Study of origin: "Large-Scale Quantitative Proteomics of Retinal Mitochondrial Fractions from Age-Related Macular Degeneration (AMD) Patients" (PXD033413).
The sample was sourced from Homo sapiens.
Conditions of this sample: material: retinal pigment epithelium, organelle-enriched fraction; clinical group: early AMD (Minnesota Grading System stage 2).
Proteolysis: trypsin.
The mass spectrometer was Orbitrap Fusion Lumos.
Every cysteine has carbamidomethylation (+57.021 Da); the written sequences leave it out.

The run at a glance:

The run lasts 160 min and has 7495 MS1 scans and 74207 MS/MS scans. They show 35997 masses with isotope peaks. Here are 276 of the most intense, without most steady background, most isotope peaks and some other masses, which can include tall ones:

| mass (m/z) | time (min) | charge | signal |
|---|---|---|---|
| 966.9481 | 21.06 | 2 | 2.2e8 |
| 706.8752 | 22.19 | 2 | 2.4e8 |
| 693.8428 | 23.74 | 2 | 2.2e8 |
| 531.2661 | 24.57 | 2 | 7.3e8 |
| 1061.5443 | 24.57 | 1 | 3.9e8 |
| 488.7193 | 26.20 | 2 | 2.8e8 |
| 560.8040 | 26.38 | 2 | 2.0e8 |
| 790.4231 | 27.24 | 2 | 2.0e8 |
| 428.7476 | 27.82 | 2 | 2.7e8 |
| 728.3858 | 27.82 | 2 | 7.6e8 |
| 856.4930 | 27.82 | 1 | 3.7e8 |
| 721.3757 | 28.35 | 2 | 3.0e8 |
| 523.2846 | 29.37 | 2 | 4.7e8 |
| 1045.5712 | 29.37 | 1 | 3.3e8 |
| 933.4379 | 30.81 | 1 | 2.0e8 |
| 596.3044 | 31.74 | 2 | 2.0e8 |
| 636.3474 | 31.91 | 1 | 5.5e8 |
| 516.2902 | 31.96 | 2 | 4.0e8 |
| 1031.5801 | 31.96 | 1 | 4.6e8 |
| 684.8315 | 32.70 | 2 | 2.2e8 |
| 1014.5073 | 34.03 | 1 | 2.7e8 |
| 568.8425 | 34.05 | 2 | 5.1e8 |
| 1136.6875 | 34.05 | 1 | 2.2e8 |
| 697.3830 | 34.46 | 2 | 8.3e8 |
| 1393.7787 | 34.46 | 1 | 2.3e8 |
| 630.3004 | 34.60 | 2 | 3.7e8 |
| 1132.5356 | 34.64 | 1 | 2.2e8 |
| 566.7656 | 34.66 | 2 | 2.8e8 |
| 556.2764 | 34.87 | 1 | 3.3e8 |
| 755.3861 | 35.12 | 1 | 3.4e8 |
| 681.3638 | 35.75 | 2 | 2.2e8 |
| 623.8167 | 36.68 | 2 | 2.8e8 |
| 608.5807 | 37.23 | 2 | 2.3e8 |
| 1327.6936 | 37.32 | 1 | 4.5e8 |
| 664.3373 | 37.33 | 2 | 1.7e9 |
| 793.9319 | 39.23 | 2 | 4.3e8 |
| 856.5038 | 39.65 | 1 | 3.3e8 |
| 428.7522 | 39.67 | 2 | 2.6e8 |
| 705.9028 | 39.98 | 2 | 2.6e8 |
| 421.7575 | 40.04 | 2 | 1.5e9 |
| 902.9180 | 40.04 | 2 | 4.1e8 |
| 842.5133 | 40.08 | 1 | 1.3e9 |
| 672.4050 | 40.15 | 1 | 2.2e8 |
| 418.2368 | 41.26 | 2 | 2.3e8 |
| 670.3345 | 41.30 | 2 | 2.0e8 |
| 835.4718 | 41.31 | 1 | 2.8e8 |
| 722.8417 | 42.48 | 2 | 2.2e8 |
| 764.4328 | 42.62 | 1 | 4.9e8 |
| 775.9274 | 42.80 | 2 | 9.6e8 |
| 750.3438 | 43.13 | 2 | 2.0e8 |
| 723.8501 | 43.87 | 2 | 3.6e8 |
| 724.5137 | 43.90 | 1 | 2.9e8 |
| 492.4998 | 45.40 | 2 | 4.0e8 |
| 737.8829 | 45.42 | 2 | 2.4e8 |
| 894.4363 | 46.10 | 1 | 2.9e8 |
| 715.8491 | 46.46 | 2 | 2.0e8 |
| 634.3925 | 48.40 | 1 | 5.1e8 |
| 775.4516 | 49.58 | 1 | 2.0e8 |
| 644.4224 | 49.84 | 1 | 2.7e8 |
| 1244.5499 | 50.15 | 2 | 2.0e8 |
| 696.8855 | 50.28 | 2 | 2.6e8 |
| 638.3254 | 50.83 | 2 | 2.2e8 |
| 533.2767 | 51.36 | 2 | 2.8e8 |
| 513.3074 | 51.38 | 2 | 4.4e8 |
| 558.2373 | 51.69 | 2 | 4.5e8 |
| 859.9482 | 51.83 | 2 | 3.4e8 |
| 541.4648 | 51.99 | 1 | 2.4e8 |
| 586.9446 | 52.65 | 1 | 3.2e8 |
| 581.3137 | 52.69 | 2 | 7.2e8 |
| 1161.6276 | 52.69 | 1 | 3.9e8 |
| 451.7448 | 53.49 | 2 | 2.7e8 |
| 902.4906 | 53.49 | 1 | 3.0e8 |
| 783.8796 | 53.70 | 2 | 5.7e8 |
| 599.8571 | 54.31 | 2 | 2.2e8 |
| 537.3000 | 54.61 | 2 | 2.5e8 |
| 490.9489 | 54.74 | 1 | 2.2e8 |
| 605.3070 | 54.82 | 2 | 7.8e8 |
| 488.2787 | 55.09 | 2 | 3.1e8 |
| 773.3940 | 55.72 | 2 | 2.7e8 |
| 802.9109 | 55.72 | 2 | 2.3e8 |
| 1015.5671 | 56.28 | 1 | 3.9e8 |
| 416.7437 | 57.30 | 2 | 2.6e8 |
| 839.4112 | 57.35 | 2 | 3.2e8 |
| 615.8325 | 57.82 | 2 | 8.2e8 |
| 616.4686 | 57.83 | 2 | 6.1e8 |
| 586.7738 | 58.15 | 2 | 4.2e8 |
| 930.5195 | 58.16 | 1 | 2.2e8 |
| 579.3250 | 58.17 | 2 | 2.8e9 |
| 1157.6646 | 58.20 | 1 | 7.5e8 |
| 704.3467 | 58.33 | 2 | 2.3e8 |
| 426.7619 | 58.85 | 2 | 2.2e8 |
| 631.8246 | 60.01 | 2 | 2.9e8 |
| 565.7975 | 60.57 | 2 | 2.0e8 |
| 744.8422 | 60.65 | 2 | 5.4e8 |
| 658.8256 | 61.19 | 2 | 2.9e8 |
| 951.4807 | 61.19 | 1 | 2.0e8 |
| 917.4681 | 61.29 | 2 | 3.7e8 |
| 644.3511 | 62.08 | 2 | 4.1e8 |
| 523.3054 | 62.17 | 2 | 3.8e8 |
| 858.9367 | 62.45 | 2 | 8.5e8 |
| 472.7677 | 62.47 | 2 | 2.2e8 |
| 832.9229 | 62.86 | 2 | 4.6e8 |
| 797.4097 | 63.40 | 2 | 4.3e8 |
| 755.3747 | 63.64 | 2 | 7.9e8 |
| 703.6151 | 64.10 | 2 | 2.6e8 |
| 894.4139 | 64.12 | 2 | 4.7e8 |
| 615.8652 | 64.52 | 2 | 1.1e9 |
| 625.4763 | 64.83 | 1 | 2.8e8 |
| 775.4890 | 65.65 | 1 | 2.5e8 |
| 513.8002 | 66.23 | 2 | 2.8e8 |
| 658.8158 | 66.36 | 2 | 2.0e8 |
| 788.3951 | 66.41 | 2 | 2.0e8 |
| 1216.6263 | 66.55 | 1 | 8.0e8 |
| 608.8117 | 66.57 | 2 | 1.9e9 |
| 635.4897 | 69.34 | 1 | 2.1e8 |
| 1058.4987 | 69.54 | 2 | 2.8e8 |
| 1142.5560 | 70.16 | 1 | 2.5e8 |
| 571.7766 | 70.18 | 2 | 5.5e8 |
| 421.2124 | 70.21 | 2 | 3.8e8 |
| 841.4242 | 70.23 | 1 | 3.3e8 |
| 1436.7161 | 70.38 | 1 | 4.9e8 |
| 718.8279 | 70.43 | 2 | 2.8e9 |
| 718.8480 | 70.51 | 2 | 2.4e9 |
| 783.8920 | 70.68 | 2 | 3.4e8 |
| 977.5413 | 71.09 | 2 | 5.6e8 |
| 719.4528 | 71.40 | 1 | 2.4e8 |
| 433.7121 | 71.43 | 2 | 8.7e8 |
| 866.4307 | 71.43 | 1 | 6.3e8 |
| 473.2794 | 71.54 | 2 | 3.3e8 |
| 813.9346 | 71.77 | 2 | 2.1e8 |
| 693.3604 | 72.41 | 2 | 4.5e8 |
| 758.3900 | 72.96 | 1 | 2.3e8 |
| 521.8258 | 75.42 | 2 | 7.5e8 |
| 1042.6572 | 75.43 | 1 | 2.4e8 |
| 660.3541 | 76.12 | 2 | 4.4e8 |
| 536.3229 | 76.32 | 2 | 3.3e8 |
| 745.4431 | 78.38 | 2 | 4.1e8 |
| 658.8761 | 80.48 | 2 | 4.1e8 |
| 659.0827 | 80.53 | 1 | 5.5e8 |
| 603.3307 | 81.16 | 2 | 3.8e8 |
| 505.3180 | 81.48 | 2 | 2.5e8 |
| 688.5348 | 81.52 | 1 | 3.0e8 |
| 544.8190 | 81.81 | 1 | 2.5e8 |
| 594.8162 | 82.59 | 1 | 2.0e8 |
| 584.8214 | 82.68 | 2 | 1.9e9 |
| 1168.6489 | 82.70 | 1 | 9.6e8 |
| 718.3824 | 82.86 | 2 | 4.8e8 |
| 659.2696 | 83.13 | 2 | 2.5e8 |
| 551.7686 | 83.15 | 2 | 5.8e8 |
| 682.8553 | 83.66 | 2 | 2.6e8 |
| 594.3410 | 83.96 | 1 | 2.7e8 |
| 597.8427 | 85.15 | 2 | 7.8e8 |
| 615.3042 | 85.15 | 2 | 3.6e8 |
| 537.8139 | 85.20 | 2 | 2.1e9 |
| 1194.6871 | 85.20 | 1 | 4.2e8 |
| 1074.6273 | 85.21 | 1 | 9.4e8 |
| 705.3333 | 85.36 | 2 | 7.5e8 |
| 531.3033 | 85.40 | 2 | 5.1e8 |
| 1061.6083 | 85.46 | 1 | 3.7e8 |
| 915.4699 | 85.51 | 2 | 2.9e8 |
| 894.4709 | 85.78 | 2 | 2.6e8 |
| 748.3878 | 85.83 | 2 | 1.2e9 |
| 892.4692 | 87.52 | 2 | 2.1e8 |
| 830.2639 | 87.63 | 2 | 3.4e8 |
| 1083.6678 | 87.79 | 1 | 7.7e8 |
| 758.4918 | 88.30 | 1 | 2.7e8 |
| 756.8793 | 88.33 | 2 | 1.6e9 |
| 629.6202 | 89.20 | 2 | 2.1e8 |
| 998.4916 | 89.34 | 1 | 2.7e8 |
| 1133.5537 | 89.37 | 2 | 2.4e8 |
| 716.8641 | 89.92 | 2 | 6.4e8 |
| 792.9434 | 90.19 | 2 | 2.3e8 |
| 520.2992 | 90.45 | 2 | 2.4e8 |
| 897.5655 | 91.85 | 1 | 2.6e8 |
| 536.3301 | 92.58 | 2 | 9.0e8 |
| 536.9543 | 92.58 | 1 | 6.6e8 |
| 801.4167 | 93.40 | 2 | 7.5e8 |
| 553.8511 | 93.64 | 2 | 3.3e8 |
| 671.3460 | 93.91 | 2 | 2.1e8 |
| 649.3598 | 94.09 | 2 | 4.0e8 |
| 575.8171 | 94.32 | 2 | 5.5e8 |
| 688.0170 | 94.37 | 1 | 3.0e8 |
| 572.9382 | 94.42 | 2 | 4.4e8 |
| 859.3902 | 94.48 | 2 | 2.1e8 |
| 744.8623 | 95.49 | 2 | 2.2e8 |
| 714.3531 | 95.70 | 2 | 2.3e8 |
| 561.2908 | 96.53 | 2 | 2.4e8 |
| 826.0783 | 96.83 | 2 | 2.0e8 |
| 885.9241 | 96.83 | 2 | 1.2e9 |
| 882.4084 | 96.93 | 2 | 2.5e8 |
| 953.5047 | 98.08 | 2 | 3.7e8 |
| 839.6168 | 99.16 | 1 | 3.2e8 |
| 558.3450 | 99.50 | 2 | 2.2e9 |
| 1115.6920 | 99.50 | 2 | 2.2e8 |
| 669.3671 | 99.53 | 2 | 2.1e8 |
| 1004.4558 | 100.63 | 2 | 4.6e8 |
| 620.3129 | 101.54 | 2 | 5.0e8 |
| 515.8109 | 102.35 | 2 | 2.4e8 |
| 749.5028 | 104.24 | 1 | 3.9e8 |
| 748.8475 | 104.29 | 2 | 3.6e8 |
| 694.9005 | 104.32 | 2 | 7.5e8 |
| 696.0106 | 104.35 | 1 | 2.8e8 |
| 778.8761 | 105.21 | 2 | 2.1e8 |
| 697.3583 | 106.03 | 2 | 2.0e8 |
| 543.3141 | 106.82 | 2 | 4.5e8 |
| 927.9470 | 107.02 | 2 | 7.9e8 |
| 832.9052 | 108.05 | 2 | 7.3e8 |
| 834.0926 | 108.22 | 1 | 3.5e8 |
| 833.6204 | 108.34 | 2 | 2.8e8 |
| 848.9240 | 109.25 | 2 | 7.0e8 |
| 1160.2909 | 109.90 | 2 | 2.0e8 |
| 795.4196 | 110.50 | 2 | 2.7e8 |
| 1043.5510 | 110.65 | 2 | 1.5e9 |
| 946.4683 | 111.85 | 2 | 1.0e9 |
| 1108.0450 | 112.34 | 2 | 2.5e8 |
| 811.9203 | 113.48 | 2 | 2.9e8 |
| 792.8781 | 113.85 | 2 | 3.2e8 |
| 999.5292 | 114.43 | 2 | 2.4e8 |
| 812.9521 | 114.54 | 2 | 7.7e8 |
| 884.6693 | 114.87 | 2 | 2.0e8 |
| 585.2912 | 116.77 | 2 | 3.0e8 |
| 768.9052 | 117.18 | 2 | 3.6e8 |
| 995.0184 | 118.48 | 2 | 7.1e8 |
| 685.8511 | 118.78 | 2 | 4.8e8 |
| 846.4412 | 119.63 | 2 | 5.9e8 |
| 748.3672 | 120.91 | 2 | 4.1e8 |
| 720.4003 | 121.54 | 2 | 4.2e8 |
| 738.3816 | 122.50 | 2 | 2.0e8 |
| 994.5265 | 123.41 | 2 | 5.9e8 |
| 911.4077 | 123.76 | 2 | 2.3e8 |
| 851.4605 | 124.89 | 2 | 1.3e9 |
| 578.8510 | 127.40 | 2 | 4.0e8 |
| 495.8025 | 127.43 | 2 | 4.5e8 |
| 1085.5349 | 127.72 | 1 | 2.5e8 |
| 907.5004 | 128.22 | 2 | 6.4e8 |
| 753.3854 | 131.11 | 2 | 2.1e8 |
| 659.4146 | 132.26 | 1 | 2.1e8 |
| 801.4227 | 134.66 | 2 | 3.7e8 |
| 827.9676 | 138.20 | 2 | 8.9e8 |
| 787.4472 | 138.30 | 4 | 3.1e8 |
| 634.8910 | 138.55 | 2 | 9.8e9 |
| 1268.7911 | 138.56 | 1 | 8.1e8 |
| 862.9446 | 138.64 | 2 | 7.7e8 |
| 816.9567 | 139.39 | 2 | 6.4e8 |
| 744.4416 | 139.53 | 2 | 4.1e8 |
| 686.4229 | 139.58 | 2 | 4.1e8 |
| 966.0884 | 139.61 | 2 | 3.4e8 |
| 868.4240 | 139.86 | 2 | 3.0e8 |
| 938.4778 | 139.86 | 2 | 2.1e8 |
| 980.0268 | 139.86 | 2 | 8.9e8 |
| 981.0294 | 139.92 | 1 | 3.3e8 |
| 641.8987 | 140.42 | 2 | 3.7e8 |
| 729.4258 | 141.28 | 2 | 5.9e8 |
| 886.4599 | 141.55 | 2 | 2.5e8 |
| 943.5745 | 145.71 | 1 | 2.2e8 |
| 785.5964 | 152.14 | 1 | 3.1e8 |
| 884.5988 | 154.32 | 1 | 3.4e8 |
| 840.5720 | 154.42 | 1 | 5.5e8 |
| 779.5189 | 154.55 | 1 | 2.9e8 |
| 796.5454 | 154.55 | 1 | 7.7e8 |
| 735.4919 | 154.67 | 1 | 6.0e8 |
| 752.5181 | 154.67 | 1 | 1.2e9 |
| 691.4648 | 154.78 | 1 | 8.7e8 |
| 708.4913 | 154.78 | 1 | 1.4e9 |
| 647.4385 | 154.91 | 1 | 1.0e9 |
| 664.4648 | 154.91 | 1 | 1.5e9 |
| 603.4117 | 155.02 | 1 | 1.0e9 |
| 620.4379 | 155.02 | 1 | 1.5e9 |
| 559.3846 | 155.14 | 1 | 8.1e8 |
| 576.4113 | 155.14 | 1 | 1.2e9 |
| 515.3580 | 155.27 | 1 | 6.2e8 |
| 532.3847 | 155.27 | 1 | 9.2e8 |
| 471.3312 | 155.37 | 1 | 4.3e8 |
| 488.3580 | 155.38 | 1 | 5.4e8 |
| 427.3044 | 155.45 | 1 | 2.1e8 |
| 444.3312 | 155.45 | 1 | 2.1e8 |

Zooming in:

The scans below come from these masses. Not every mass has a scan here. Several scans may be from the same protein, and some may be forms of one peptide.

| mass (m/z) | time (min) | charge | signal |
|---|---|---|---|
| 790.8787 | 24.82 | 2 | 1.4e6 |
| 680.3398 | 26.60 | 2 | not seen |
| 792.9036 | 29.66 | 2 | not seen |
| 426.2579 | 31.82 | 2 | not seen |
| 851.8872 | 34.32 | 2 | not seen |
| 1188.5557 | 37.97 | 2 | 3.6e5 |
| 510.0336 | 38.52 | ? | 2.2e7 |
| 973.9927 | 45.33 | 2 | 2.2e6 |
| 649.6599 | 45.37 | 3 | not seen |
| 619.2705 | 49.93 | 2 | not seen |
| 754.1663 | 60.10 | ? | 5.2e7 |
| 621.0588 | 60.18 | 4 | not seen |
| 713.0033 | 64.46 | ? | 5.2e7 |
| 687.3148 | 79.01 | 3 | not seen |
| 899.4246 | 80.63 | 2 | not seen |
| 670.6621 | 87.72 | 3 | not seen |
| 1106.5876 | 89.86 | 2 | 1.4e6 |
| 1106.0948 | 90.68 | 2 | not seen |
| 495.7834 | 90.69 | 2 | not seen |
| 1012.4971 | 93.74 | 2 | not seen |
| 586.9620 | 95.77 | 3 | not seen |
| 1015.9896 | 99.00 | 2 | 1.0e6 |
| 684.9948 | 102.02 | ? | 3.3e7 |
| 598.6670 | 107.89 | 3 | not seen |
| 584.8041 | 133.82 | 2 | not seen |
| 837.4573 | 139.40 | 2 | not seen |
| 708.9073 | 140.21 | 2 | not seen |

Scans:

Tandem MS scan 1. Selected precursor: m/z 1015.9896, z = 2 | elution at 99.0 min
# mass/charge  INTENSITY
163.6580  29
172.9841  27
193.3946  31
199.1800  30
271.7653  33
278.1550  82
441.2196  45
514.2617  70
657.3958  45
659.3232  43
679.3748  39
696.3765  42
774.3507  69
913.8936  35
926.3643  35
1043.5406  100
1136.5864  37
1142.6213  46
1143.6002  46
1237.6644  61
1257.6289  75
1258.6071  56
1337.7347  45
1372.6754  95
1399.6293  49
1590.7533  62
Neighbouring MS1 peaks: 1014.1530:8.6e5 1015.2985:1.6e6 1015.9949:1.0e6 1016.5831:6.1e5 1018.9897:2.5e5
Best candidate: RLEDLSESIVN[+0.9840]DFAYMK (probable, 90%)
Source protein: Transmembrane emp24 domain-containing protein 10 (TMED10, P49755)
Fragment ions:
- b9, 1043.54
- b12, 1372.68
- y2, 278.16
- b11, 1257.63
- b4, 514.26
- y6, 774.35
- b14, 1590.75
- b10, 1142.62
- y3, 441.22
- y5, 659.32
- b6-H2O, 696.38

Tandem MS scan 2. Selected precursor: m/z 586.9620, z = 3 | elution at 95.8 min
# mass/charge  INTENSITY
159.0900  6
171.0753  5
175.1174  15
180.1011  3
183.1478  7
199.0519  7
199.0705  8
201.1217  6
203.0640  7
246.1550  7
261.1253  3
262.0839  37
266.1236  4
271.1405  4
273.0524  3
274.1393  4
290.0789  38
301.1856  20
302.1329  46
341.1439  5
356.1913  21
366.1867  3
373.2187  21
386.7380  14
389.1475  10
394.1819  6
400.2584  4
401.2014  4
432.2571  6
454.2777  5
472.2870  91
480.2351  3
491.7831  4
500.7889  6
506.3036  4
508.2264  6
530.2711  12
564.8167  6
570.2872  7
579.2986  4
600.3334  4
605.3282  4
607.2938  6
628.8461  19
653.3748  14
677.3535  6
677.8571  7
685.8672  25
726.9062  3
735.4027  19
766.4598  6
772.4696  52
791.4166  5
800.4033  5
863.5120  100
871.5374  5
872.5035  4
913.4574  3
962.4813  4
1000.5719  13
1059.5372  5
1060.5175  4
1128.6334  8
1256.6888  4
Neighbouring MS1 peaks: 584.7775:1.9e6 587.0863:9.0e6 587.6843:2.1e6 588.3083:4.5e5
Best candidate: CEVNGAGAHPLFAFLR (confident, 99%)
Source protein: Glutathione peroxidase 1 (GPX1, P07203)
Fragment ions:
- y7, 863.51
- b2, 290.08
- a2, 262.08
- y13^2+, 685.87
- y12^2+, 628.85
- y14^2+, 735.40
- y1, 175.12
- y5, 653.37
- y8, 1000.57
- b3, 389.15
- y10, 1128.63
- y13-NH3^2+ M+1, 677.86
- y7^2+, 432.26
- y6, 766.46
- y10^2+, 564.82
- y8^2+, 500.79
- y13-NH3^2+, 677.35
- y15-NH3^2+, 791.42
- y4, 506.30
- y12, 1256.69
- y11^2+, 600.33
- int(GAH), 266.12
- int(VNG), 271.14

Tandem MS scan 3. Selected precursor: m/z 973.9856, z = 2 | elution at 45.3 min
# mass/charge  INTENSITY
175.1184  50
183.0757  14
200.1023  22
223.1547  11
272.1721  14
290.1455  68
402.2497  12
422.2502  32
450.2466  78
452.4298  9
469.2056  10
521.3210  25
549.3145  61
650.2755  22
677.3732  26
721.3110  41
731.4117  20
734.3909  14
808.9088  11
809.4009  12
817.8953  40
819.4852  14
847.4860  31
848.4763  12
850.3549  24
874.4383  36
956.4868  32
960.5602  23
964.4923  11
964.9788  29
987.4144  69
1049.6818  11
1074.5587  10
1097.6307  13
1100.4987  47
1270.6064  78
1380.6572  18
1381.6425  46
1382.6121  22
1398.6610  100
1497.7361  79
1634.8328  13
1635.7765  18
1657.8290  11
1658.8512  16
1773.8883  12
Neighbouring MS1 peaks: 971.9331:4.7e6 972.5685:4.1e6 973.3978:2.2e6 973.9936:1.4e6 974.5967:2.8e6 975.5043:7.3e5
Best candidate: AQLHVQGLLHEAGSTDDR (confident, 99%)
Source protein: Protein spinster homolog 1 (SPNS1, Q9H2V7)
Fragment ions:
- y13, 1398.66
- y14, 1497.74
- y12, 1270.61
- b4, 450.25
- y9, 987.41
- y2, 290.15
- b5, 549.31
- y1, 175.12
- y10, 1100.50
- y13-NH3, 1381.64
- y7, 721.31
- y15^2+, 817.90
- y16^2+, 874.44
- a4, 422.25
- b8, 847.49
- precursor-H2O^2+, 964.98
- b6, 677.37
- a5, 521.32
- y8, 850.35
- b9, 960.56
- y6, 650.28
- b2, 200.10
- y13-H2O, 1380.66
- b2-NH3, 183.08
- a8, 819.49
- b7, 734.39
- b10, 1097.63
- b16, 1657.83

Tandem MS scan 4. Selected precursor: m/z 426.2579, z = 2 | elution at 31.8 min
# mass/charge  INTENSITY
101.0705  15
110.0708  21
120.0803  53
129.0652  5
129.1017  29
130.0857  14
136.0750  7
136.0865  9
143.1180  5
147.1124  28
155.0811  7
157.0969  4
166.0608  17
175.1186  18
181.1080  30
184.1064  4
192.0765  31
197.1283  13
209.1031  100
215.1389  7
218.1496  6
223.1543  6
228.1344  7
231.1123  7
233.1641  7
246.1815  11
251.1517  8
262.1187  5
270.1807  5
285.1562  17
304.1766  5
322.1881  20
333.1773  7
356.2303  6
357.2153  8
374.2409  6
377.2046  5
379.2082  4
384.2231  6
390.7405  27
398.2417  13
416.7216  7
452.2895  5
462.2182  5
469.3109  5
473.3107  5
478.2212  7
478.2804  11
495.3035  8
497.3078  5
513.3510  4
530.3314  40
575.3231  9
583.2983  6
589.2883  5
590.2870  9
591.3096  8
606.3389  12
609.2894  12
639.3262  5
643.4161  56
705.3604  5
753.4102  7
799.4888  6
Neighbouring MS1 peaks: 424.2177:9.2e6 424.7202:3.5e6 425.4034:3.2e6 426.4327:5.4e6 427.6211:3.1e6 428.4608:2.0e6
Best candidate: AHLGVQVK (confident, 99%)
Source protein: Dolichyl-diphosphooligosaccharide--protein glycosyltransferase subunit 1 (RPN1, P04843)
Fragment ions:
- b2, 209.10
- y6, 643.42
- y5, 530.33
- a2, 181.11
- y1-H2O, 129.10
- y1, 147.11
- y7^2+, 390.74
- Imm-H, 110.07
- b3, 322.19
- int(GVQ), 285.16
- Imm-Q, 101.07
- y1-NH3, 130.09
- int(LGVQ), 398.24
- b6, 606.34
- y2, 246.18
- b5, 478.28
- int(HL), 251.15
- y3-NH3, 357.22
- int(VQ), 228.13
- y3-H2O, 356.23
- int(HL-CO), 223.15
- y3, 374.24
- int(GVQV), 384.22
- int(LGV), 270.18
- y4, 473.31
- b3-H2O, 304.18
- b4, 379.21
- int(GV), 157.10

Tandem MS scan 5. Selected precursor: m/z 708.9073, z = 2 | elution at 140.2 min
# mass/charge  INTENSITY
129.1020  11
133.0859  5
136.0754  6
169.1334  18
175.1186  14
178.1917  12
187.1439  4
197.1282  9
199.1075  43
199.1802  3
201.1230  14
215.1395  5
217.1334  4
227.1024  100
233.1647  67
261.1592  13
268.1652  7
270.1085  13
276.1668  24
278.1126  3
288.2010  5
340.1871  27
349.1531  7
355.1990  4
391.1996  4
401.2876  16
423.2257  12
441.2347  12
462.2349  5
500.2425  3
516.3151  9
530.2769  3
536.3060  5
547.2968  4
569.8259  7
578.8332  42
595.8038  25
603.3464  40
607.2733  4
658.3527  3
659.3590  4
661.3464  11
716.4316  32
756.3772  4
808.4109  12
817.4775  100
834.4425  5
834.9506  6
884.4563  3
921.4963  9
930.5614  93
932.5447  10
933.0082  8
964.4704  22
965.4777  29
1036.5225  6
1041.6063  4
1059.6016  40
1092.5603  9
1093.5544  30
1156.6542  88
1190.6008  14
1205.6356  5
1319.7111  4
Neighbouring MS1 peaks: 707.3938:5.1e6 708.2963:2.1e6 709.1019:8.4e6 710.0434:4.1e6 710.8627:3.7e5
Best candidate: FIPEITISDILR (confident, 99%)
Source protein: L-2-hydroxyglutarate dehydrogenase, mitochondrial (L2HGDH, Q9H9P8)
Fragment ions:
- y7, 817.48
- int(PE), 227.10
- y8, 930.56
- y10, 1156.65
- a2, 233.16
- int(PE-CO), 199.11
- y10^2+, 578.83
- y5, 603.35
- y9, 1059.60
- y6, 716.43
- int(IPE), 340.19
- y3, 401.29
- y1, 175.12
- int(IS), 201.12
- b2, 261.16
- int(PEIT), 441.23
- y4, 516.32
- int(IT-H2O), 197.13
- y10-H2O^2+, 569.83
- int(IT), 215.14
- y2, 288.20
- int(IT-CO), 187.14
- y9-H2O, 1041.61

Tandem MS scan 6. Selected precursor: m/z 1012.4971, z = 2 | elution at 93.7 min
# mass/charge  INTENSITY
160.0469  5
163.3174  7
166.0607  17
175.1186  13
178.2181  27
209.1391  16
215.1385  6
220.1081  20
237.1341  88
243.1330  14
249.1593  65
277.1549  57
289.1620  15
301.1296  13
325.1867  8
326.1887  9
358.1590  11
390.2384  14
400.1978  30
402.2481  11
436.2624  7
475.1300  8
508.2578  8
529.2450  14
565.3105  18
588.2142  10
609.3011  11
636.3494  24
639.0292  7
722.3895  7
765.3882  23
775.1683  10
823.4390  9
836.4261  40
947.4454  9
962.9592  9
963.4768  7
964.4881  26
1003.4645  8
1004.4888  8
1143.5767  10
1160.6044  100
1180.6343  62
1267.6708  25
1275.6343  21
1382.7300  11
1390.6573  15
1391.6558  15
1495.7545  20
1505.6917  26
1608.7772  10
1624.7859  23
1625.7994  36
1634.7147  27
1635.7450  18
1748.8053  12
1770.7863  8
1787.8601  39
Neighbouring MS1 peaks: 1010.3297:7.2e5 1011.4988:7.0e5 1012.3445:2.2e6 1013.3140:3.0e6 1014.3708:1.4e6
Best candidate: unassigned

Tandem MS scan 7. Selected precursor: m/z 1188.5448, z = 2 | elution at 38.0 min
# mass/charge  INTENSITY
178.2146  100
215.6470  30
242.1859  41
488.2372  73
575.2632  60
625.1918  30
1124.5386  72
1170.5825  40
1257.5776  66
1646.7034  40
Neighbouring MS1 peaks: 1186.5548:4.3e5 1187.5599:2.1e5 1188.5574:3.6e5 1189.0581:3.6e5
Best candidate: LKETCVSGEDPTQGADLSPDEK (possible, 60%)
Source protein: A-kinase anchor protein 12 (AKAP12, Q02952), if the peptide is right
Fragment ions:
- y4, 488.24
- y12, 1257.58
- y5, 575.26
- b2, 242.19

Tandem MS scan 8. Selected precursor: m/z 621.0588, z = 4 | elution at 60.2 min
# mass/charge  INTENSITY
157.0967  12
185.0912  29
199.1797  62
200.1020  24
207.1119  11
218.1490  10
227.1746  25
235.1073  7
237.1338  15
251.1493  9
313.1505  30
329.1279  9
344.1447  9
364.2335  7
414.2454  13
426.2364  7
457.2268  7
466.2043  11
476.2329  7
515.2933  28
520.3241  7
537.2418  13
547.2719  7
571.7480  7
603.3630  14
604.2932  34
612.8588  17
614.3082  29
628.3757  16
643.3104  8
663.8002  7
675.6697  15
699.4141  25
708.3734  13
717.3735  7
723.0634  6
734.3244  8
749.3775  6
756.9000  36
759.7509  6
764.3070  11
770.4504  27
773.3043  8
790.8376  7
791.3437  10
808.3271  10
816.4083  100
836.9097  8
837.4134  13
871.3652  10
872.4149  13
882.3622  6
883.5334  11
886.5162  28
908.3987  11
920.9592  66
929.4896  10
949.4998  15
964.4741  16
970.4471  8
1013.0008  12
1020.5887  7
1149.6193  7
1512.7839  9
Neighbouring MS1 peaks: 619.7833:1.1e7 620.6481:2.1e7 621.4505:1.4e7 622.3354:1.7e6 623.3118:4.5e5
Best candidate: ILDDPSPACPHEEHLAALTAAPR (confident, 99%)
Source protein: Palmitoyl thioesterase CPT1C (CPT1C, Q8TCG5)
Fragment ions:
- y17^2+, 920.96
- a2, 199.18
- y14^2+, 756.90
- y17^3+, 614.31
- int(PS), 185.09
- y5, 515.29
- y8, 770.45
- y7, 699.41
- b2, 227.17
- y6, 628.38
- y18^2+, 964.47
- y19^3+, 675.67
- y4, 414.25
- y13^2+, 708.37
- y15^2+ M+1, 837.41
- y19^2+, 1013.00
- int(PS-CO), 157.10
- y9, 883.53
- b14-H2O^2+ M+1, 791.34
- int(PAC), 329.13
- int(HL), 251.15
- int(LDD), 344.14
- y14, 1512.78
- y15^2+, 836.91
- b14-H2O^2+, 790.84
- y10, 1020.59
- b4, 457.23
Probably co-isolated: VHNDAQSFDYDHDAFLGAEEAK/4 at m/z 620.52, with y2 218.15, b2 237.13, b4 466.20, y4 476.23, b5 537.24, y5 547.27, y6 604.29, y7 717.37

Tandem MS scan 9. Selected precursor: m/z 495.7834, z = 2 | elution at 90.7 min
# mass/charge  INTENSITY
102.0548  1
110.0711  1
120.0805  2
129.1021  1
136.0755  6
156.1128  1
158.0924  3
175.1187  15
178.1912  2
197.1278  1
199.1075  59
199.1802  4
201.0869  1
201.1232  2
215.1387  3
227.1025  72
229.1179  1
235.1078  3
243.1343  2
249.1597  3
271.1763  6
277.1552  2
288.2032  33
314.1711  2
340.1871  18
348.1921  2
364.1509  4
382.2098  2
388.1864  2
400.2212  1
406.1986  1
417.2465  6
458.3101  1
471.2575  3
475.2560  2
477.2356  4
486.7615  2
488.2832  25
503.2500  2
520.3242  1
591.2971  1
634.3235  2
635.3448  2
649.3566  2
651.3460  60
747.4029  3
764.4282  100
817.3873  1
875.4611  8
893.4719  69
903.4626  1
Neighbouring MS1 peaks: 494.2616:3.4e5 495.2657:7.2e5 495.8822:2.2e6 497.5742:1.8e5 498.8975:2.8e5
Best candidate: TPLYVEIR (confident, 99%)
Source protein: Dopamine receptor-interacting protein 1 (DORIP1, Q4W4Y0)
Fragment ions:
- b2, 199.11
- y2, 288.20
- y1, 175.12
- y3, 417.25
- y2-NH3, 271.18
- Imm-Y, 136.08
- y1-NH3, 158.09
- b4, 475.26
- y3-NH3, 400.22
- Imm-E, 102.05

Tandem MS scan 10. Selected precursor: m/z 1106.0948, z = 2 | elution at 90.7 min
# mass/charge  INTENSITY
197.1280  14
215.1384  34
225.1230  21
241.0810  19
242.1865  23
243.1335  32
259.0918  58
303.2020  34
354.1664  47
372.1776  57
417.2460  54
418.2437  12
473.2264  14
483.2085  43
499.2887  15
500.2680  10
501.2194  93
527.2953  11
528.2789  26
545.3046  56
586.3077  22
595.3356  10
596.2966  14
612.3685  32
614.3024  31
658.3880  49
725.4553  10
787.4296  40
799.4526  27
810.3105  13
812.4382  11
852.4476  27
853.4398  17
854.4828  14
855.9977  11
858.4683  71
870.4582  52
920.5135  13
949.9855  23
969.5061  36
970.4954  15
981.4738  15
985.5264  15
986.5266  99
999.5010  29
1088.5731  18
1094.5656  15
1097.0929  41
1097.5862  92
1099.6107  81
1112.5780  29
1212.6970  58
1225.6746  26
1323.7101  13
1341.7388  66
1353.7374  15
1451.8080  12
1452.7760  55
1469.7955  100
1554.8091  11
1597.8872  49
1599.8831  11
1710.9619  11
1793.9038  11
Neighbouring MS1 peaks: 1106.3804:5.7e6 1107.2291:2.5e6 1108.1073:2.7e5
Best candidate: EIEELKQELIQAEIQNGVK (confident, 99%)
Source protein: Aminoacyl tRNA synthase complex-interacting multifunctional protein 1 (AIMP1, Q12904)
Fragment ions:
- y13, 1469.80
- y9, 986.53
- b4, 501.22
- precursor-NH3^2+, 1097.59
- y10, 1099.61
- y8, 858.47
- y12, 1341.74
- y11, 1212.70
- int(EE), 259.09
- b3, 372.18
- y5, 545.30
- y13-NH3, 1452.78
- y4, 417.25
- b7, 870.46
- y6, 658.39
- y14, 1597.89
- b3-H2O, 354.17
- b4-H2O, 483.21
- precursor-H2O^2+, 1097.09
- y7, 787.43
- y9-NH3, 969.51
- y3, 303.20
- a2, 215.14
- b2, 243.13
- b5, 614.30
- b9, 1112.58
- b8, 999.50
- y14^2+, 799.45
- b7-H2O, 852.45
- b10, 1225.67
- y5-NH3, 528.28
- int(LK), 242.19
- a5, 586.31
- b2-H2O, 225.12
- int(EE-H2O), 241.08
- b9-H2O, 1094.57
- int(ELKQ), 499.29
- b11, 1353.74
- a4, 473.23
- b5-H2O, 596.30
- y16^2+, 920.51
- y15, 1710.96
- y15^2+, 856.00
- int(EELK), 500.27

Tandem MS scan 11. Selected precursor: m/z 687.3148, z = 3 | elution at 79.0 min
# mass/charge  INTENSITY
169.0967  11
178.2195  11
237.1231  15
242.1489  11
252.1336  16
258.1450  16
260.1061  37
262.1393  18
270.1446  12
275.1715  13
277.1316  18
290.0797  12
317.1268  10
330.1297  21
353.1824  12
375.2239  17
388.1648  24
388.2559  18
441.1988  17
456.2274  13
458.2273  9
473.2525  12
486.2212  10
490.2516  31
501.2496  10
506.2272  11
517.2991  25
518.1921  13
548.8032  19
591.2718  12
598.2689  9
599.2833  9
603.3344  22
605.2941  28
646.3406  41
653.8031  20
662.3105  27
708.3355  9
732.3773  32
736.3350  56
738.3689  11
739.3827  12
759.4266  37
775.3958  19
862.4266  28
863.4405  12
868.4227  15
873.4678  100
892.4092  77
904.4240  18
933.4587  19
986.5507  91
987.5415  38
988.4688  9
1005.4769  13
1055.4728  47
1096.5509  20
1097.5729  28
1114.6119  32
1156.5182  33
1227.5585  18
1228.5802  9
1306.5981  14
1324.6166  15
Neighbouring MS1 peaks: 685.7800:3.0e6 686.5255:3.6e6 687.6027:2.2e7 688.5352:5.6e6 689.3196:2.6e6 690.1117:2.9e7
Best candidate: FKDDVMPATYCEIDLDK (confident, 99%)
Source protein: Transmembrane 9 superfamily member 3 (TM9SF3, Q9HD45)
Fragment ions:
- y7, 892.41
- b6, 736.34
- y8, 1055.47
- y9, 1156.52
- y6, 732.38
- y4, 490.25
- b5, 605.29
- y5, 603.33
- int(DDV), 330.13
- y11-H2O^2+, 653.80
- y10, 1227.56
- y2, 262.14
- b8, 904.42
- y3, 375.22
- int(PAT-H2O), 252.13
- y11, 1324.62
- y11-H2O, 1306.60
- b9, 1005.48
- int(CEID), 518.19
- int(PAT), 270.14
- b4, 506.23
- a6, 708.34
- int(KDDV), 458.23
Probably co-isolated: AGMQLNLEELQK/2 at m/z 687.36, with b3 260.11, y2 275.17, b4 388.16, y3 388.26, b5 501.25, y4 517.30, y5 646.34, y6 759.43, y7 873.47, y8 986.55, y9 1114.61

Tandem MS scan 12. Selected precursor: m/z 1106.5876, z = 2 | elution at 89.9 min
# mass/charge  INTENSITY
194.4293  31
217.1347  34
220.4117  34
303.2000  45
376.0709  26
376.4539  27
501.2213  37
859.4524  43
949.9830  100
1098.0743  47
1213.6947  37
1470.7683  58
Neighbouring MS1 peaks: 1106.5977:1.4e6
Compared with scan 10, this peptide measures about 0.99 Da heavier. Shared peaks include that scan's b4 and y3. Shifted by that mass: scan 10's y8 to 859.45, y11 to 1213.69, y13 to 1470.77.
Best candidate: EIEELKQELIQAEIQN[+0.9840]GVK (probable, 85%)
Source protein: Aminoacyl tRNA synthase complex-interacting multifunctional protein 1 (AIMP1, Q12904)
Fragment ions:
- y13, 1470.77
- precursor-NH3^2+, 1098.07
- y3, 303.20
- y8, 859.45
- b4, 501.22
- y11, 1213.69

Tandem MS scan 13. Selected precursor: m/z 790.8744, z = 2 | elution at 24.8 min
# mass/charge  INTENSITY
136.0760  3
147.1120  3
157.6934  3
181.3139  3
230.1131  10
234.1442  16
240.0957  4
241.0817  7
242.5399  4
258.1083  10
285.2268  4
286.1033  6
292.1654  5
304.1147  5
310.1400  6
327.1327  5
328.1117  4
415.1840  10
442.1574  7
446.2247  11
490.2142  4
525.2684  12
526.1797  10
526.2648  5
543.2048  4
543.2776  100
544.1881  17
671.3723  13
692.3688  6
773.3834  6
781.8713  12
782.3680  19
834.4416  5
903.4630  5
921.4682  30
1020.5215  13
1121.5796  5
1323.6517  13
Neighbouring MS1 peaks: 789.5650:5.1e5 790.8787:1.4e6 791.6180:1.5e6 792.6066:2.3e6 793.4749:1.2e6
Best candidate: QESDTVSYKPPDSK (confident, 99%)
Source protein: Testis-expressed protein 2 (TEX2, Q8IWB9)
Fragment ions:
- y5, 543.28
- y8, 921.47
- precursor-NH3^2+, 782.37
- b5-NH3, 544.19
- y2, 234.14
- y9, 1020.52
- y6, 671.37
- y12, 1323.65
- y5-H2O, 525.27
- precursor-H2O^2+, 781.87
- y4, 446.22
- b2, 258.11
- a2, 230.11
- b2-NH3, 241.08
- b4-H2O, 442.16
- int(SDT-H2O), 286.10
- int(PPD), 310.14
- int(SDT), 304.11
- int(YK), 292.17
- y10, 1121.58
- b3-H2O, 327.13
- y7, 834.44
- y8-H2O, 903.46
- b2-H2O, 240.10
- b3-NH3, 328.11
- b5-H2O, 543.20
- y1, 147.11
- Imm-Y, 136.08

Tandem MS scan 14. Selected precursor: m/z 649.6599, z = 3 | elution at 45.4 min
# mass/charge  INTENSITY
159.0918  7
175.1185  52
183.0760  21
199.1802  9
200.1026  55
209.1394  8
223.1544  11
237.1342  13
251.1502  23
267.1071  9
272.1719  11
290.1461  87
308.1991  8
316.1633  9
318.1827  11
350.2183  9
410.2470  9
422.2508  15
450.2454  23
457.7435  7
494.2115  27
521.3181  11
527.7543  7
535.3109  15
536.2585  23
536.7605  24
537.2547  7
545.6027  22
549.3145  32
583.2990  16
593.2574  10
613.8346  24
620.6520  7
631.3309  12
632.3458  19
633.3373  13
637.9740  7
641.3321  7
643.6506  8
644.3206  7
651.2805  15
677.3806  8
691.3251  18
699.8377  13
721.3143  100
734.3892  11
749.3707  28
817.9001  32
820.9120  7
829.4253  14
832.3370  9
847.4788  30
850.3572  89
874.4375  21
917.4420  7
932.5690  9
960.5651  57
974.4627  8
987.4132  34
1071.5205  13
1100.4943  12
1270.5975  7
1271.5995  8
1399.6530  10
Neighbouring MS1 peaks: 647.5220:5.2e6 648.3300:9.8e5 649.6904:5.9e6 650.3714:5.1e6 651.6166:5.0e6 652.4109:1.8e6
The same neutral mass as scan 3, at another charge and at about the same time. Recurring here: scan 3's y2, y7, y8, y9, y10, y12, y15^2+ and y16^2+.
Best candidate: AQLHVQGLLHEAGSTDDR (confident, 99%)
Source protein: Protein spinster homolog 1 (SPNS1, Q9H2V7)
Fragment ions:
- y7, 721.31
- y8, 850.36
- y2, 290.15
- b9, 960.57
- b2, 200.10
- y1, 175.12
- y9, 987.41
- b5, 549.31
- y15^2+, 817.90
- b8, 847.48
- y14^2+, 749.37
- y9^2+, 494.21
- b11^2+, 613.83
- int(LH), 251.15
- b4, 450.25
- y15^3+, 545.60
- y16^2+, 874.44
- b2-NH3, 183.08
- y13-NH3^2+, 691.33
- y16^3+, 583.30
- a4, 422.25
- b16^2+, 829.43
- int(HV), 237.13
- y13^2+, 699.84
- y10, 1100.49
- a5, 521.32
- b7, 734.39
- int(LH-CO), 223.15
- y5, 593.26
- a9, 932.57
- int(HE), 267.11
- int(LHV), 350.22
- y8-H2O, 832.34
- y12 M+1, 1271.60
- int(HV-CO), 209.14
- b6, 677.38
- precursor-H2O^3+, 643.65
- y12, 1270.60
- b16-NH3^2+, 820.91

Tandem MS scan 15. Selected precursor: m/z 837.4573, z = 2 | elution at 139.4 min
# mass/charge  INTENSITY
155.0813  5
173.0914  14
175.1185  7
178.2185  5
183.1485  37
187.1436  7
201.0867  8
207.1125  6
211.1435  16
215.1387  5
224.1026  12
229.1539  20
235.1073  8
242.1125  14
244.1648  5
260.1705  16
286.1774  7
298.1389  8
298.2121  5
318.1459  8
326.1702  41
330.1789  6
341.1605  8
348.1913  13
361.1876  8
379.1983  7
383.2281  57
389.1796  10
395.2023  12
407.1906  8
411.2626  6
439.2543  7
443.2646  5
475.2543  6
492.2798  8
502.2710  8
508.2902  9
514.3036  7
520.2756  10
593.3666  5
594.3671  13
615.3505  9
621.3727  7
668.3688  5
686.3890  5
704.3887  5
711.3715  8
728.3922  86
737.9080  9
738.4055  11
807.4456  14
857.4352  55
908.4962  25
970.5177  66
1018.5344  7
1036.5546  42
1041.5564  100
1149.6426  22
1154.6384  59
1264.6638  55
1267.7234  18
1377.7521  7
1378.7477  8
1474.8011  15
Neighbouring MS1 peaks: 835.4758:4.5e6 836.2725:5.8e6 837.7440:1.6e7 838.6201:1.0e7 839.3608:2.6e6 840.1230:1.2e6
Best candidate: ATSFLLALEPE[+14.0157]LEAR (unlikely, 30%) / ATSFLLALEPELE[+14.0157]AR (unlikely, 30%) / ATSFLLALEPELEAR[+14.0157] (unlikely, 20%)
Same sequence; the site is what is uncertain.
Source protein: Dolichyl-diphosphooligosaccharide--protein glycosyltransferase subunit 1 (RPN1, P04843), if the peptide is right
Fragment ions under the best match:
- y9, 1041.56
- y6, 728.39
- y8, 970.52
- y10, 1154.64
- y7, 857.44
- y11, 1267.72
- b3-H2O, 242.11
- b2, 173.09
- int(SFL), 348.19
- b5, 520.28
- b4-H2O, 389.18
- b6-H2O, 615.35
- int(EA), 201.09
- y6-NH3, 711.37
- a5, 492.28
- int(SF), 235.11
- b4, 407.19
- a4, 379.20
- y1, 175.12
- int(SFL-H2O), 330.18
- int(SF-CO), 207.11
- b2-H2O, 155.08
- int(LLA), 298.21
- b7-H2O, 686.39

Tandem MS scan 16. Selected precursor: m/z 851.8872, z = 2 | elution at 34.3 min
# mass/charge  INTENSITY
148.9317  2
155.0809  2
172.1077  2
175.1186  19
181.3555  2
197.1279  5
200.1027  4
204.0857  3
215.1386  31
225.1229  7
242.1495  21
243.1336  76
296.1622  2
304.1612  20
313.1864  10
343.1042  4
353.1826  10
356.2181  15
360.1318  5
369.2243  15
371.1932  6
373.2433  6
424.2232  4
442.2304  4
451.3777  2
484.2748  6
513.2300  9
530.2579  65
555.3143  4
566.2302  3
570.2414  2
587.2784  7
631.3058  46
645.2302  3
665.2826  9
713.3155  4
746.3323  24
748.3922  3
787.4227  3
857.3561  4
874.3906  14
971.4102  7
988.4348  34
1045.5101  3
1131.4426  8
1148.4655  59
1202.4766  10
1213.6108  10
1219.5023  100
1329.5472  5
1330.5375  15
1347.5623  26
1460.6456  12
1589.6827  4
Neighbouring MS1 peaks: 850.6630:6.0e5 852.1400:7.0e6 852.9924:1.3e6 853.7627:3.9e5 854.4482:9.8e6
Best candidate: IELQACNQDTPEER (confident, 99%)
Source protein: Insulin receptor (INSR, P06213)
Fragment ions:
- y10, 1219.50
- b2, 243.13
- y4, 530.26
- y9, 1148.47
- y5, 631.31
- y8, 988.43
- a2, 215.14
- y11, 1347.56
- y6, 746.33
- int(LQ), 242.15
- y2, 304.16
- y1, 175.12
- b3, 356.22
- y11-NH3, 1330.54
- y7, 874.39
- y12, 1460.65
- int(LQA), 313.19
- int(ELQ-H2O), 353.18
- y10-NH3, 1202.48
- y4-NH3, 513.23
- y11-H2O^2+, 665.28
- y9-NH3, 1131.44
- b2-H2O, 225.12
- y8-NH3, 971.41
- int(ELQ), 371.19
- b4, 484.27
- y11-H2O, 1329.55
- int(QAC), 360.13
- int(ELQA), 442.23
- y7-NH3, 857.36
- int(QA), 200.10
- y13, 1589.68
- b5, 555.31
- int(QA-CO), 172.11

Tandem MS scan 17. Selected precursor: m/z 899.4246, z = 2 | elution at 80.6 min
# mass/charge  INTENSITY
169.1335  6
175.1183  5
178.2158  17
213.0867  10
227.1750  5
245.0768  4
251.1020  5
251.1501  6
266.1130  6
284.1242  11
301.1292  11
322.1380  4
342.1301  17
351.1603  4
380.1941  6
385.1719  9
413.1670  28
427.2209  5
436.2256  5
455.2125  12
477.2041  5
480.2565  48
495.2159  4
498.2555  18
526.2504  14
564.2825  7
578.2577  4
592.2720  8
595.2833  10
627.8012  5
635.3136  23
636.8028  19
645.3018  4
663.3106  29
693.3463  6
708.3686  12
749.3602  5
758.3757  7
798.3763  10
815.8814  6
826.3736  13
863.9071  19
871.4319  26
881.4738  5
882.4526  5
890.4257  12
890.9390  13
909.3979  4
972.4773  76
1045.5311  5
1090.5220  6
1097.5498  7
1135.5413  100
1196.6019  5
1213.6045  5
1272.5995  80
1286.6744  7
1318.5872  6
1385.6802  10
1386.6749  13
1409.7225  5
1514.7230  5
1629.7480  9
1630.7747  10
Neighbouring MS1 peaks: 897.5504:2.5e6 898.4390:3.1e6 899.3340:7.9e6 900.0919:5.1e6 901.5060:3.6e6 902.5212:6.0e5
Best candidate: APDELHYTYLDTFGR (confident, 99%)
Source protein: Dolichyl-diphosphooligosaccharide--protein glycosyltransferase subunit 1 (RPN1, P04843)
Fragment ions:
- y9, 1135.54
- y10, 1272.60
- y8, 972.48
- y4, 480.26
- b6, 663.31
- b4, 413.17
- y7, 871.43
- a6, 635.31
- y14^2+, 863.91
- y10^2+, 636.80
- a5, 498.26
- int(PDE), 342.13
- b5, 526.25
- y11 M+1, 1386.67
- b7, 826.37
- y6, 708.37
- precursor-H2O^2+, 890.43
- b8-H2O^2+, 455.21
- int(HY), 301.13
- b3, 284.12
- y11, 1385.68
- a7, 798.38
- int(PD), 213.09
- y5, 595.28
- y13, 1629.75
- a4, 385.17
- int(PDELH), 592.27
- y11^2+, 693.35
- int(ELH), 380.19
- b3-H2O, 266.11
- b11, 1318.59
- int(LH), 251.15
- y1, 175.12
- y12, 1514.72
- y12-NH3^2+, 749.36
- y10-H2O^2+, 627.80
- int(DE), 245.08
- y5-NH3, 578.26
- b6-H2O, 645.30
- int(DELH), 495.22

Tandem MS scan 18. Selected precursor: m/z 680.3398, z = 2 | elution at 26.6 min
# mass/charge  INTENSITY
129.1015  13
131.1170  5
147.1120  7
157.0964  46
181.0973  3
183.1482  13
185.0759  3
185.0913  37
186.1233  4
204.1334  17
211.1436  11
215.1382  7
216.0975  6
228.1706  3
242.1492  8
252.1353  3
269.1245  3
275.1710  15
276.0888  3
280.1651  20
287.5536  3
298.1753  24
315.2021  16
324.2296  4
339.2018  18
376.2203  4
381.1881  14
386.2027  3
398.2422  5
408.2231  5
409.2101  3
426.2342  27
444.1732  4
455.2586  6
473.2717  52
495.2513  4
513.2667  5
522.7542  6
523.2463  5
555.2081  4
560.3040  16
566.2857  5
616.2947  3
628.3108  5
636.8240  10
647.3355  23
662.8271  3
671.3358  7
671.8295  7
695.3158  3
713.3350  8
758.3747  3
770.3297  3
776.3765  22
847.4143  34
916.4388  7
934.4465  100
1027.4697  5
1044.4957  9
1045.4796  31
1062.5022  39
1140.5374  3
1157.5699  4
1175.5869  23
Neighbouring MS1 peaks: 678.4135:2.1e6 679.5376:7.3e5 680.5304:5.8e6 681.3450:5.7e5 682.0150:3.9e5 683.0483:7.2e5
Best candidate: SPLQSAESSPTAGK (confident, 99%)
Source protein: Testis-expressed protein 2 (TEX2, Q8IWB9)
Fragment ions:
- y10, 934.45
- y5, 473.27
- a2, 157.10
- y11, 1062.50
- b2, 185.09
- y9, 847.41
- y11-NH3, 1045.48
- b4, 426.23
- b3, 298.18
- y12, 1175.59
- y7, 647.34
- y8, 776.38
- b3-H2O, 280.17
- int(PLQ), 339.20
- y2, 204.13
- y6, 560.30
- y3, 275.17
- int(PL-CO), 183.15
- y1-H2O, 129.10
- int(PL), 211.14
- y13^2+, 636.82
- y11-H2O, 1044.50
- int(LQ), 242.15
- precursor-NH3^2+, 671.83
- y1, 147.11
- precursor-H2O^2+, 671.34
- y10-H2O, 916.44
- y11-H2O^2+, 522.75
- y5-H2O, 455.26
- int(QS), 216.10
- y11-NH3^2+, 523.25
- b4-H2O, 408.22
- y13-NH3^2+, 628.31
- a4, 398.24
- b5, 513.27
- y12-H2O, 1157.57
- y2-H2O, 186.12
- y4, 376.22
- b5-H2O, 495.25
- b4-NH3, 409.21

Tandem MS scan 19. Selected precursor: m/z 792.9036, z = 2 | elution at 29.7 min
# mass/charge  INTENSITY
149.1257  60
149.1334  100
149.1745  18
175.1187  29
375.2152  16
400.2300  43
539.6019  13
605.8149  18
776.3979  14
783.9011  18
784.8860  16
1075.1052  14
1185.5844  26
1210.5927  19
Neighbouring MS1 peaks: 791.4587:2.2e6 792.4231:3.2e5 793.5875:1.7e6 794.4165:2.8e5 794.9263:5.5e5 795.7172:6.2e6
Best candidate: AFRPYGLHGGEPGAR (possible, 60%)
Source protein: 5-oxoprolinase (OPLAH, O14841), if the peptide is right
Fragment ions:
- y4, 400.23
- y1, 175.12
- b11, 1185.58
- y12, 1210.59
- precursor-H2O^2+, 783.90
- b3, 375.22

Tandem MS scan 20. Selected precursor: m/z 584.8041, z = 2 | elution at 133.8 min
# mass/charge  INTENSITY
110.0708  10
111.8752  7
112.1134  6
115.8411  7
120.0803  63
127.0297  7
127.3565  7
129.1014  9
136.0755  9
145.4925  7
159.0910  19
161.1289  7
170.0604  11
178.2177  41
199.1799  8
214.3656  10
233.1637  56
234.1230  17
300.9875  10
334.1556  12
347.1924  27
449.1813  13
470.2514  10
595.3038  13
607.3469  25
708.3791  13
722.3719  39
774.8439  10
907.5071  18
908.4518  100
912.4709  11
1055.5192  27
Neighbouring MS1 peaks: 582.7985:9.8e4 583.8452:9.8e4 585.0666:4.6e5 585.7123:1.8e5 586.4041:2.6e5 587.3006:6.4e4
Best candidate: IFWDFLGE[+14.0157]K (probable, 85%)
Source protein: Testis-expressed protein 2 (TEX2, Q8IWB9)
Fragment ions:
- y7, 908.45
- Imm-F, 120.08
- a2, 233.16
- y6, 722.37
- y3, 347.19
- y8, 1055.52
- y5, 607.35
- Imm-W, 159.09
- int(FWD), 449.18
- int(FW), 334.16
- y1-H2O, 129.10

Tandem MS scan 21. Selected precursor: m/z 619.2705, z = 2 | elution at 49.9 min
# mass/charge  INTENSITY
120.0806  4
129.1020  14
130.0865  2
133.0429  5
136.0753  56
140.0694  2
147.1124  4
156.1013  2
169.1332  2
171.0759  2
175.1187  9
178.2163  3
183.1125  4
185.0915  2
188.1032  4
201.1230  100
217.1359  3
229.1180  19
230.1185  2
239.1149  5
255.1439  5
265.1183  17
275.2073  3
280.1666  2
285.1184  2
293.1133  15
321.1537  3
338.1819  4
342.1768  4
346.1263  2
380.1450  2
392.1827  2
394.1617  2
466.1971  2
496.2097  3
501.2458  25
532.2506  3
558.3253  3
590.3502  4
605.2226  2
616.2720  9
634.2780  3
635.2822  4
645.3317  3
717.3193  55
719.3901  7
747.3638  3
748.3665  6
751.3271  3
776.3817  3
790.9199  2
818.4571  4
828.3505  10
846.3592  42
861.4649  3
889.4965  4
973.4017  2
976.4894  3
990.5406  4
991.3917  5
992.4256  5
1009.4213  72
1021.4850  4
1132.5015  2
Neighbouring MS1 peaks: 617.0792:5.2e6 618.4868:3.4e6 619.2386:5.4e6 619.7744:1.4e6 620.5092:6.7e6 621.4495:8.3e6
Best candidate: DIYETDYYR (confident, 99%)
Source protein: Insulin receptor (INSR, P06213) (or a close relative)
Fragment ions:
- a2, 201.12
- y7, 1009.42
- Imm-Y, 136.08
- y5, 717.32
- y6, 846.36
- y3, 501.25
- b2, 229.12
- int(YE-CO), 265.12
- int(YE), 293.11
- y6-H2O, 828.35
- y4, 616.27
- y1, 175.12
- y2, 338.18
- y7-H2O^2+, 496.21
- y2-NH3, 321.15
- b3, 392.18
- int(YET), 394.16
- int(ETD), 346.13
- int(TDY), 380.15
Probably co-isolated: QTYDDKLTAVESDLKK/3 at m/z 618.65, with y1 147.11, y2 275.21, y5 590.35, y6 719.39, b6 751.33, y7 818.46, y8 889.50, y9 990.54

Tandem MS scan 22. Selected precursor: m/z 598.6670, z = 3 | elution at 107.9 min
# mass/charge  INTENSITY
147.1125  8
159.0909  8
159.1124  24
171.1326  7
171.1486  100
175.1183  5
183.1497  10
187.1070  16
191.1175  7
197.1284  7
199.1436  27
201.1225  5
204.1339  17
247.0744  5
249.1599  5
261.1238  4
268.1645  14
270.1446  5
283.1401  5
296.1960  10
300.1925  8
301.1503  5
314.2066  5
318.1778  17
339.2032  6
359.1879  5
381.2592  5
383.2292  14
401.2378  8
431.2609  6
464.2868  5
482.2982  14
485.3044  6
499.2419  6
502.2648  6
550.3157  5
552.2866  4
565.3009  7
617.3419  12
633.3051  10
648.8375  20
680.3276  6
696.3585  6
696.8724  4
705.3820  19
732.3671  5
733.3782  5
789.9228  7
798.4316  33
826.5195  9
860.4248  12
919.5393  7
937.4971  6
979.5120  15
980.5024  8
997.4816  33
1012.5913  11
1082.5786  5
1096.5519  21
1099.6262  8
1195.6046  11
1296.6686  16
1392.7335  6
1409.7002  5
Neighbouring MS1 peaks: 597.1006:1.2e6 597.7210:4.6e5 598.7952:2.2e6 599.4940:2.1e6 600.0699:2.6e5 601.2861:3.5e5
Best candidate: VVSVLTVVHQDWLNGK (confident, 99%)
Source protein: Immunoglobulin heavy constant gamma 2 (IGHG2, P01859)
Fragment ions:
- a2, 171.15
- y14^2+, 798.43
- y8, 997.48
- b2, 199.14
- y9, 1096.55
- y11^2+, 648.84
- y12^2+, 705.38
- y3, 318.18
- y2, 204.13
- y2-NH3, 187.11
- y11, 1296.67
- b3-H2O, 268.16
- y7, 860.42
- y5, 617.34
- int(VLT-H2O), 296.20
- int(SVL), 300.19
- int(SVLT), 401.24
- y1, 147.11
- Imm-W, 159.09
- y14-NH3^2+, 789.92
- y4, 431.26
- y12-NH3, 1392.73
- y8^2+, 499.24
- y3-NH3, 301.15
- int(VLT), 314.21
- y6, 732.37
- int(TV), 201.12
- y12-NH3^2+, 696.87

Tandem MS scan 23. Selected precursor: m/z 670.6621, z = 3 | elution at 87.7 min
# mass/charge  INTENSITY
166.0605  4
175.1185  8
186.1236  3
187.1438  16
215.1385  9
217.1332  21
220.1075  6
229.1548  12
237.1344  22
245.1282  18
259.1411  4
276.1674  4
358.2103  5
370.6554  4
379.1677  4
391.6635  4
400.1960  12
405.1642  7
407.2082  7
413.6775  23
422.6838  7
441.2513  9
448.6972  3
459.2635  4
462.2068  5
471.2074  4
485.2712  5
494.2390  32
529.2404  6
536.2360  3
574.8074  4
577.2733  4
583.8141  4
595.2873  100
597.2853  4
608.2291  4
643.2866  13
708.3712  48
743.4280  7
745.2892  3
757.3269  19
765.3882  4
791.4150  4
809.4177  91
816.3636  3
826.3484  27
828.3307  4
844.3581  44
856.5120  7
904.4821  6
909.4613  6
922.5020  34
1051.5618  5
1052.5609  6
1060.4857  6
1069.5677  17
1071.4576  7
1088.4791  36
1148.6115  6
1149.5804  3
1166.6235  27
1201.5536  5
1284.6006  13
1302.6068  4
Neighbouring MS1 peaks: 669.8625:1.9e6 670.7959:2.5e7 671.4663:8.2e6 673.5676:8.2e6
Best candidate: VHYENNSPFLTITSMTR (confident, 99%)
Source protein: Dolichyl-diphosphooligosaccharide--protein glycosyltransferase subunit 1 (RPN1, P04843)
Fragment ions:
- y5, 595.29
- y7, 809.42
- y6, 708.37
- b7, 844.36
- b9, 1088.48
- y8, 922.50
- y4, 494.24
- b7-H2O, 826.35
- y10, 1166.62
- b7-H2O^2+, 413.68
- b2, 237.13
- int(PF-CO), 217.13
- b6, 757.33
- int(PF), 245.13
- y9, 1069.57
- int(LT-CO), 187.14
- b5, 643.29
- b11-H2O, 1284.60
- b3, 400.20
- int(LT), 215.14
- y1, 175.12
- y3, 407.21
- b7^2+, 422.68
- b9-NH3, 1071.46
- y8-H2O, 904.48
- a9, 1060.49
- y10-H2O, 1148.61
- b4, 529.24
- y9-H2O M+1, 1052.56
- b8-H2O^2+, 462.21
- int(PFL), 358.21
- y9-H2O, 1051.56
- b10, 1201.55
- y2-NH3, 259.14
- y5-H2O, 577.27
- y10^2+, 583.81
- y10-H2O^2+, 574.81
- b8^2+, 471.21
- b11, 1302.61
- b6^2+, 379.17
- int(PFLT), 459.26
- y7-H2O, 791.42
- y2, 276.17
- b6-NH3^2+, 370.66
- a7, 816.36
- b9-NH3^2+, 536.24

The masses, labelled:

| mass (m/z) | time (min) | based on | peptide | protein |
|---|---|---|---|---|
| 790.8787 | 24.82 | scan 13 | QESDTVSYKPPDSK | TEX2 |
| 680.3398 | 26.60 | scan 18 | SPLQSAESSPTAGK | TEX2 |
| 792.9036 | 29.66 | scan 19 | AFRPYGLHGGEPGAR (uncertain) | OPLAH, if the peptide is right |
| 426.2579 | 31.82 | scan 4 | AHLGVQVK | RPN1 |
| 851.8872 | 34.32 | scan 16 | IELQACNQDTPEER | INSR |
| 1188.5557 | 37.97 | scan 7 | LKETCVSGEDPTQGADLSPDEK (uncertain) | AKAP12, if the peptide is right |
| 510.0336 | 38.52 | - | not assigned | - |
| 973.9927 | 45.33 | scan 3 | AQLHVQGLLHEAGSTDDR | SPNS1 |
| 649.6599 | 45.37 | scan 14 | AQLHVQGLLHEAGSTDDR | SPNS1 |
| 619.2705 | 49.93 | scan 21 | DIYETDYYR | INSR (or a close relative) |
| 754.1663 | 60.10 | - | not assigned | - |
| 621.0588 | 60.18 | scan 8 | ILDDPSPACPHEEHLAALTAAPR | CPT1C |
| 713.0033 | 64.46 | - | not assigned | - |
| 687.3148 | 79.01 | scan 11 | FKDDVMPATYCEIDLDK | TM9SF3 |
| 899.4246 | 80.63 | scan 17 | APDELHYTYLDTFGR | RPN1 |
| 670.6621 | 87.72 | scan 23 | VHYENNSPFLTITSMTR | RPN1 |
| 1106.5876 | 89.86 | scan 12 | EIEELKQELIQAEIQN[+0.9840]GVK | AIMP1 |
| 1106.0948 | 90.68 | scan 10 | EIEELKQELIQAEIQNGVK | AIMP1 |
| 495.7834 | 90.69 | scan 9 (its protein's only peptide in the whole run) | TPLYVEIR | DORIP1 (rests on one peptide) |
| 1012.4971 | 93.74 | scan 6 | not assigned | - |
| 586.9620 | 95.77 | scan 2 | CEVNGAGAHPLFAFLR | GPX1 |
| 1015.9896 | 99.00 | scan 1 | RLEDLSESIVN[+0.9840]DFAYMK | TMED10 |
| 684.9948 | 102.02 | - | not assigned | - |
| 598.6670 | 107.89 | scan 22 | VVSVLTVVHQDWLNGK | IGHG2 |
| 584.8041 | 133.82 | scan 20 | IFWDFLGE[+14.0157]K | TEX2 |
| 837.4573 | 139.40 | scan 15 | ATSFLLALEPE[+14.0157]LEAR (only a guess) | RPN1, if the peptide is right |
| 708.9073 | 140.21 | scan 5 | FIPEITISDILR | L2HGDH |

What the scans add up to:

- Scans 4, 17 and 23: 3 peptides of Dolichyl-diphosphooligosaccharide--protein glycosyltransferase subunit 1 (RPN1, P04843). These scans cover residues 82-89, 216-232 and 392-406 of its 607 residues. Scan 15 may belong here too.
- Scans 13, 18 and 20: 3 peptides of Testis-expressed protein 2 (TEX2, Q8IWB9). These scans cover residues 228-241, 794-807 and 831-839 of its 1127 residues.
- Scans 16 and 21: 2 peptides of Insulin receptor (INSR, P06213). These scans cover residues 820-833 and 1183-1191 of its 1382 residues. 1 of the peptides could also come from a close relative.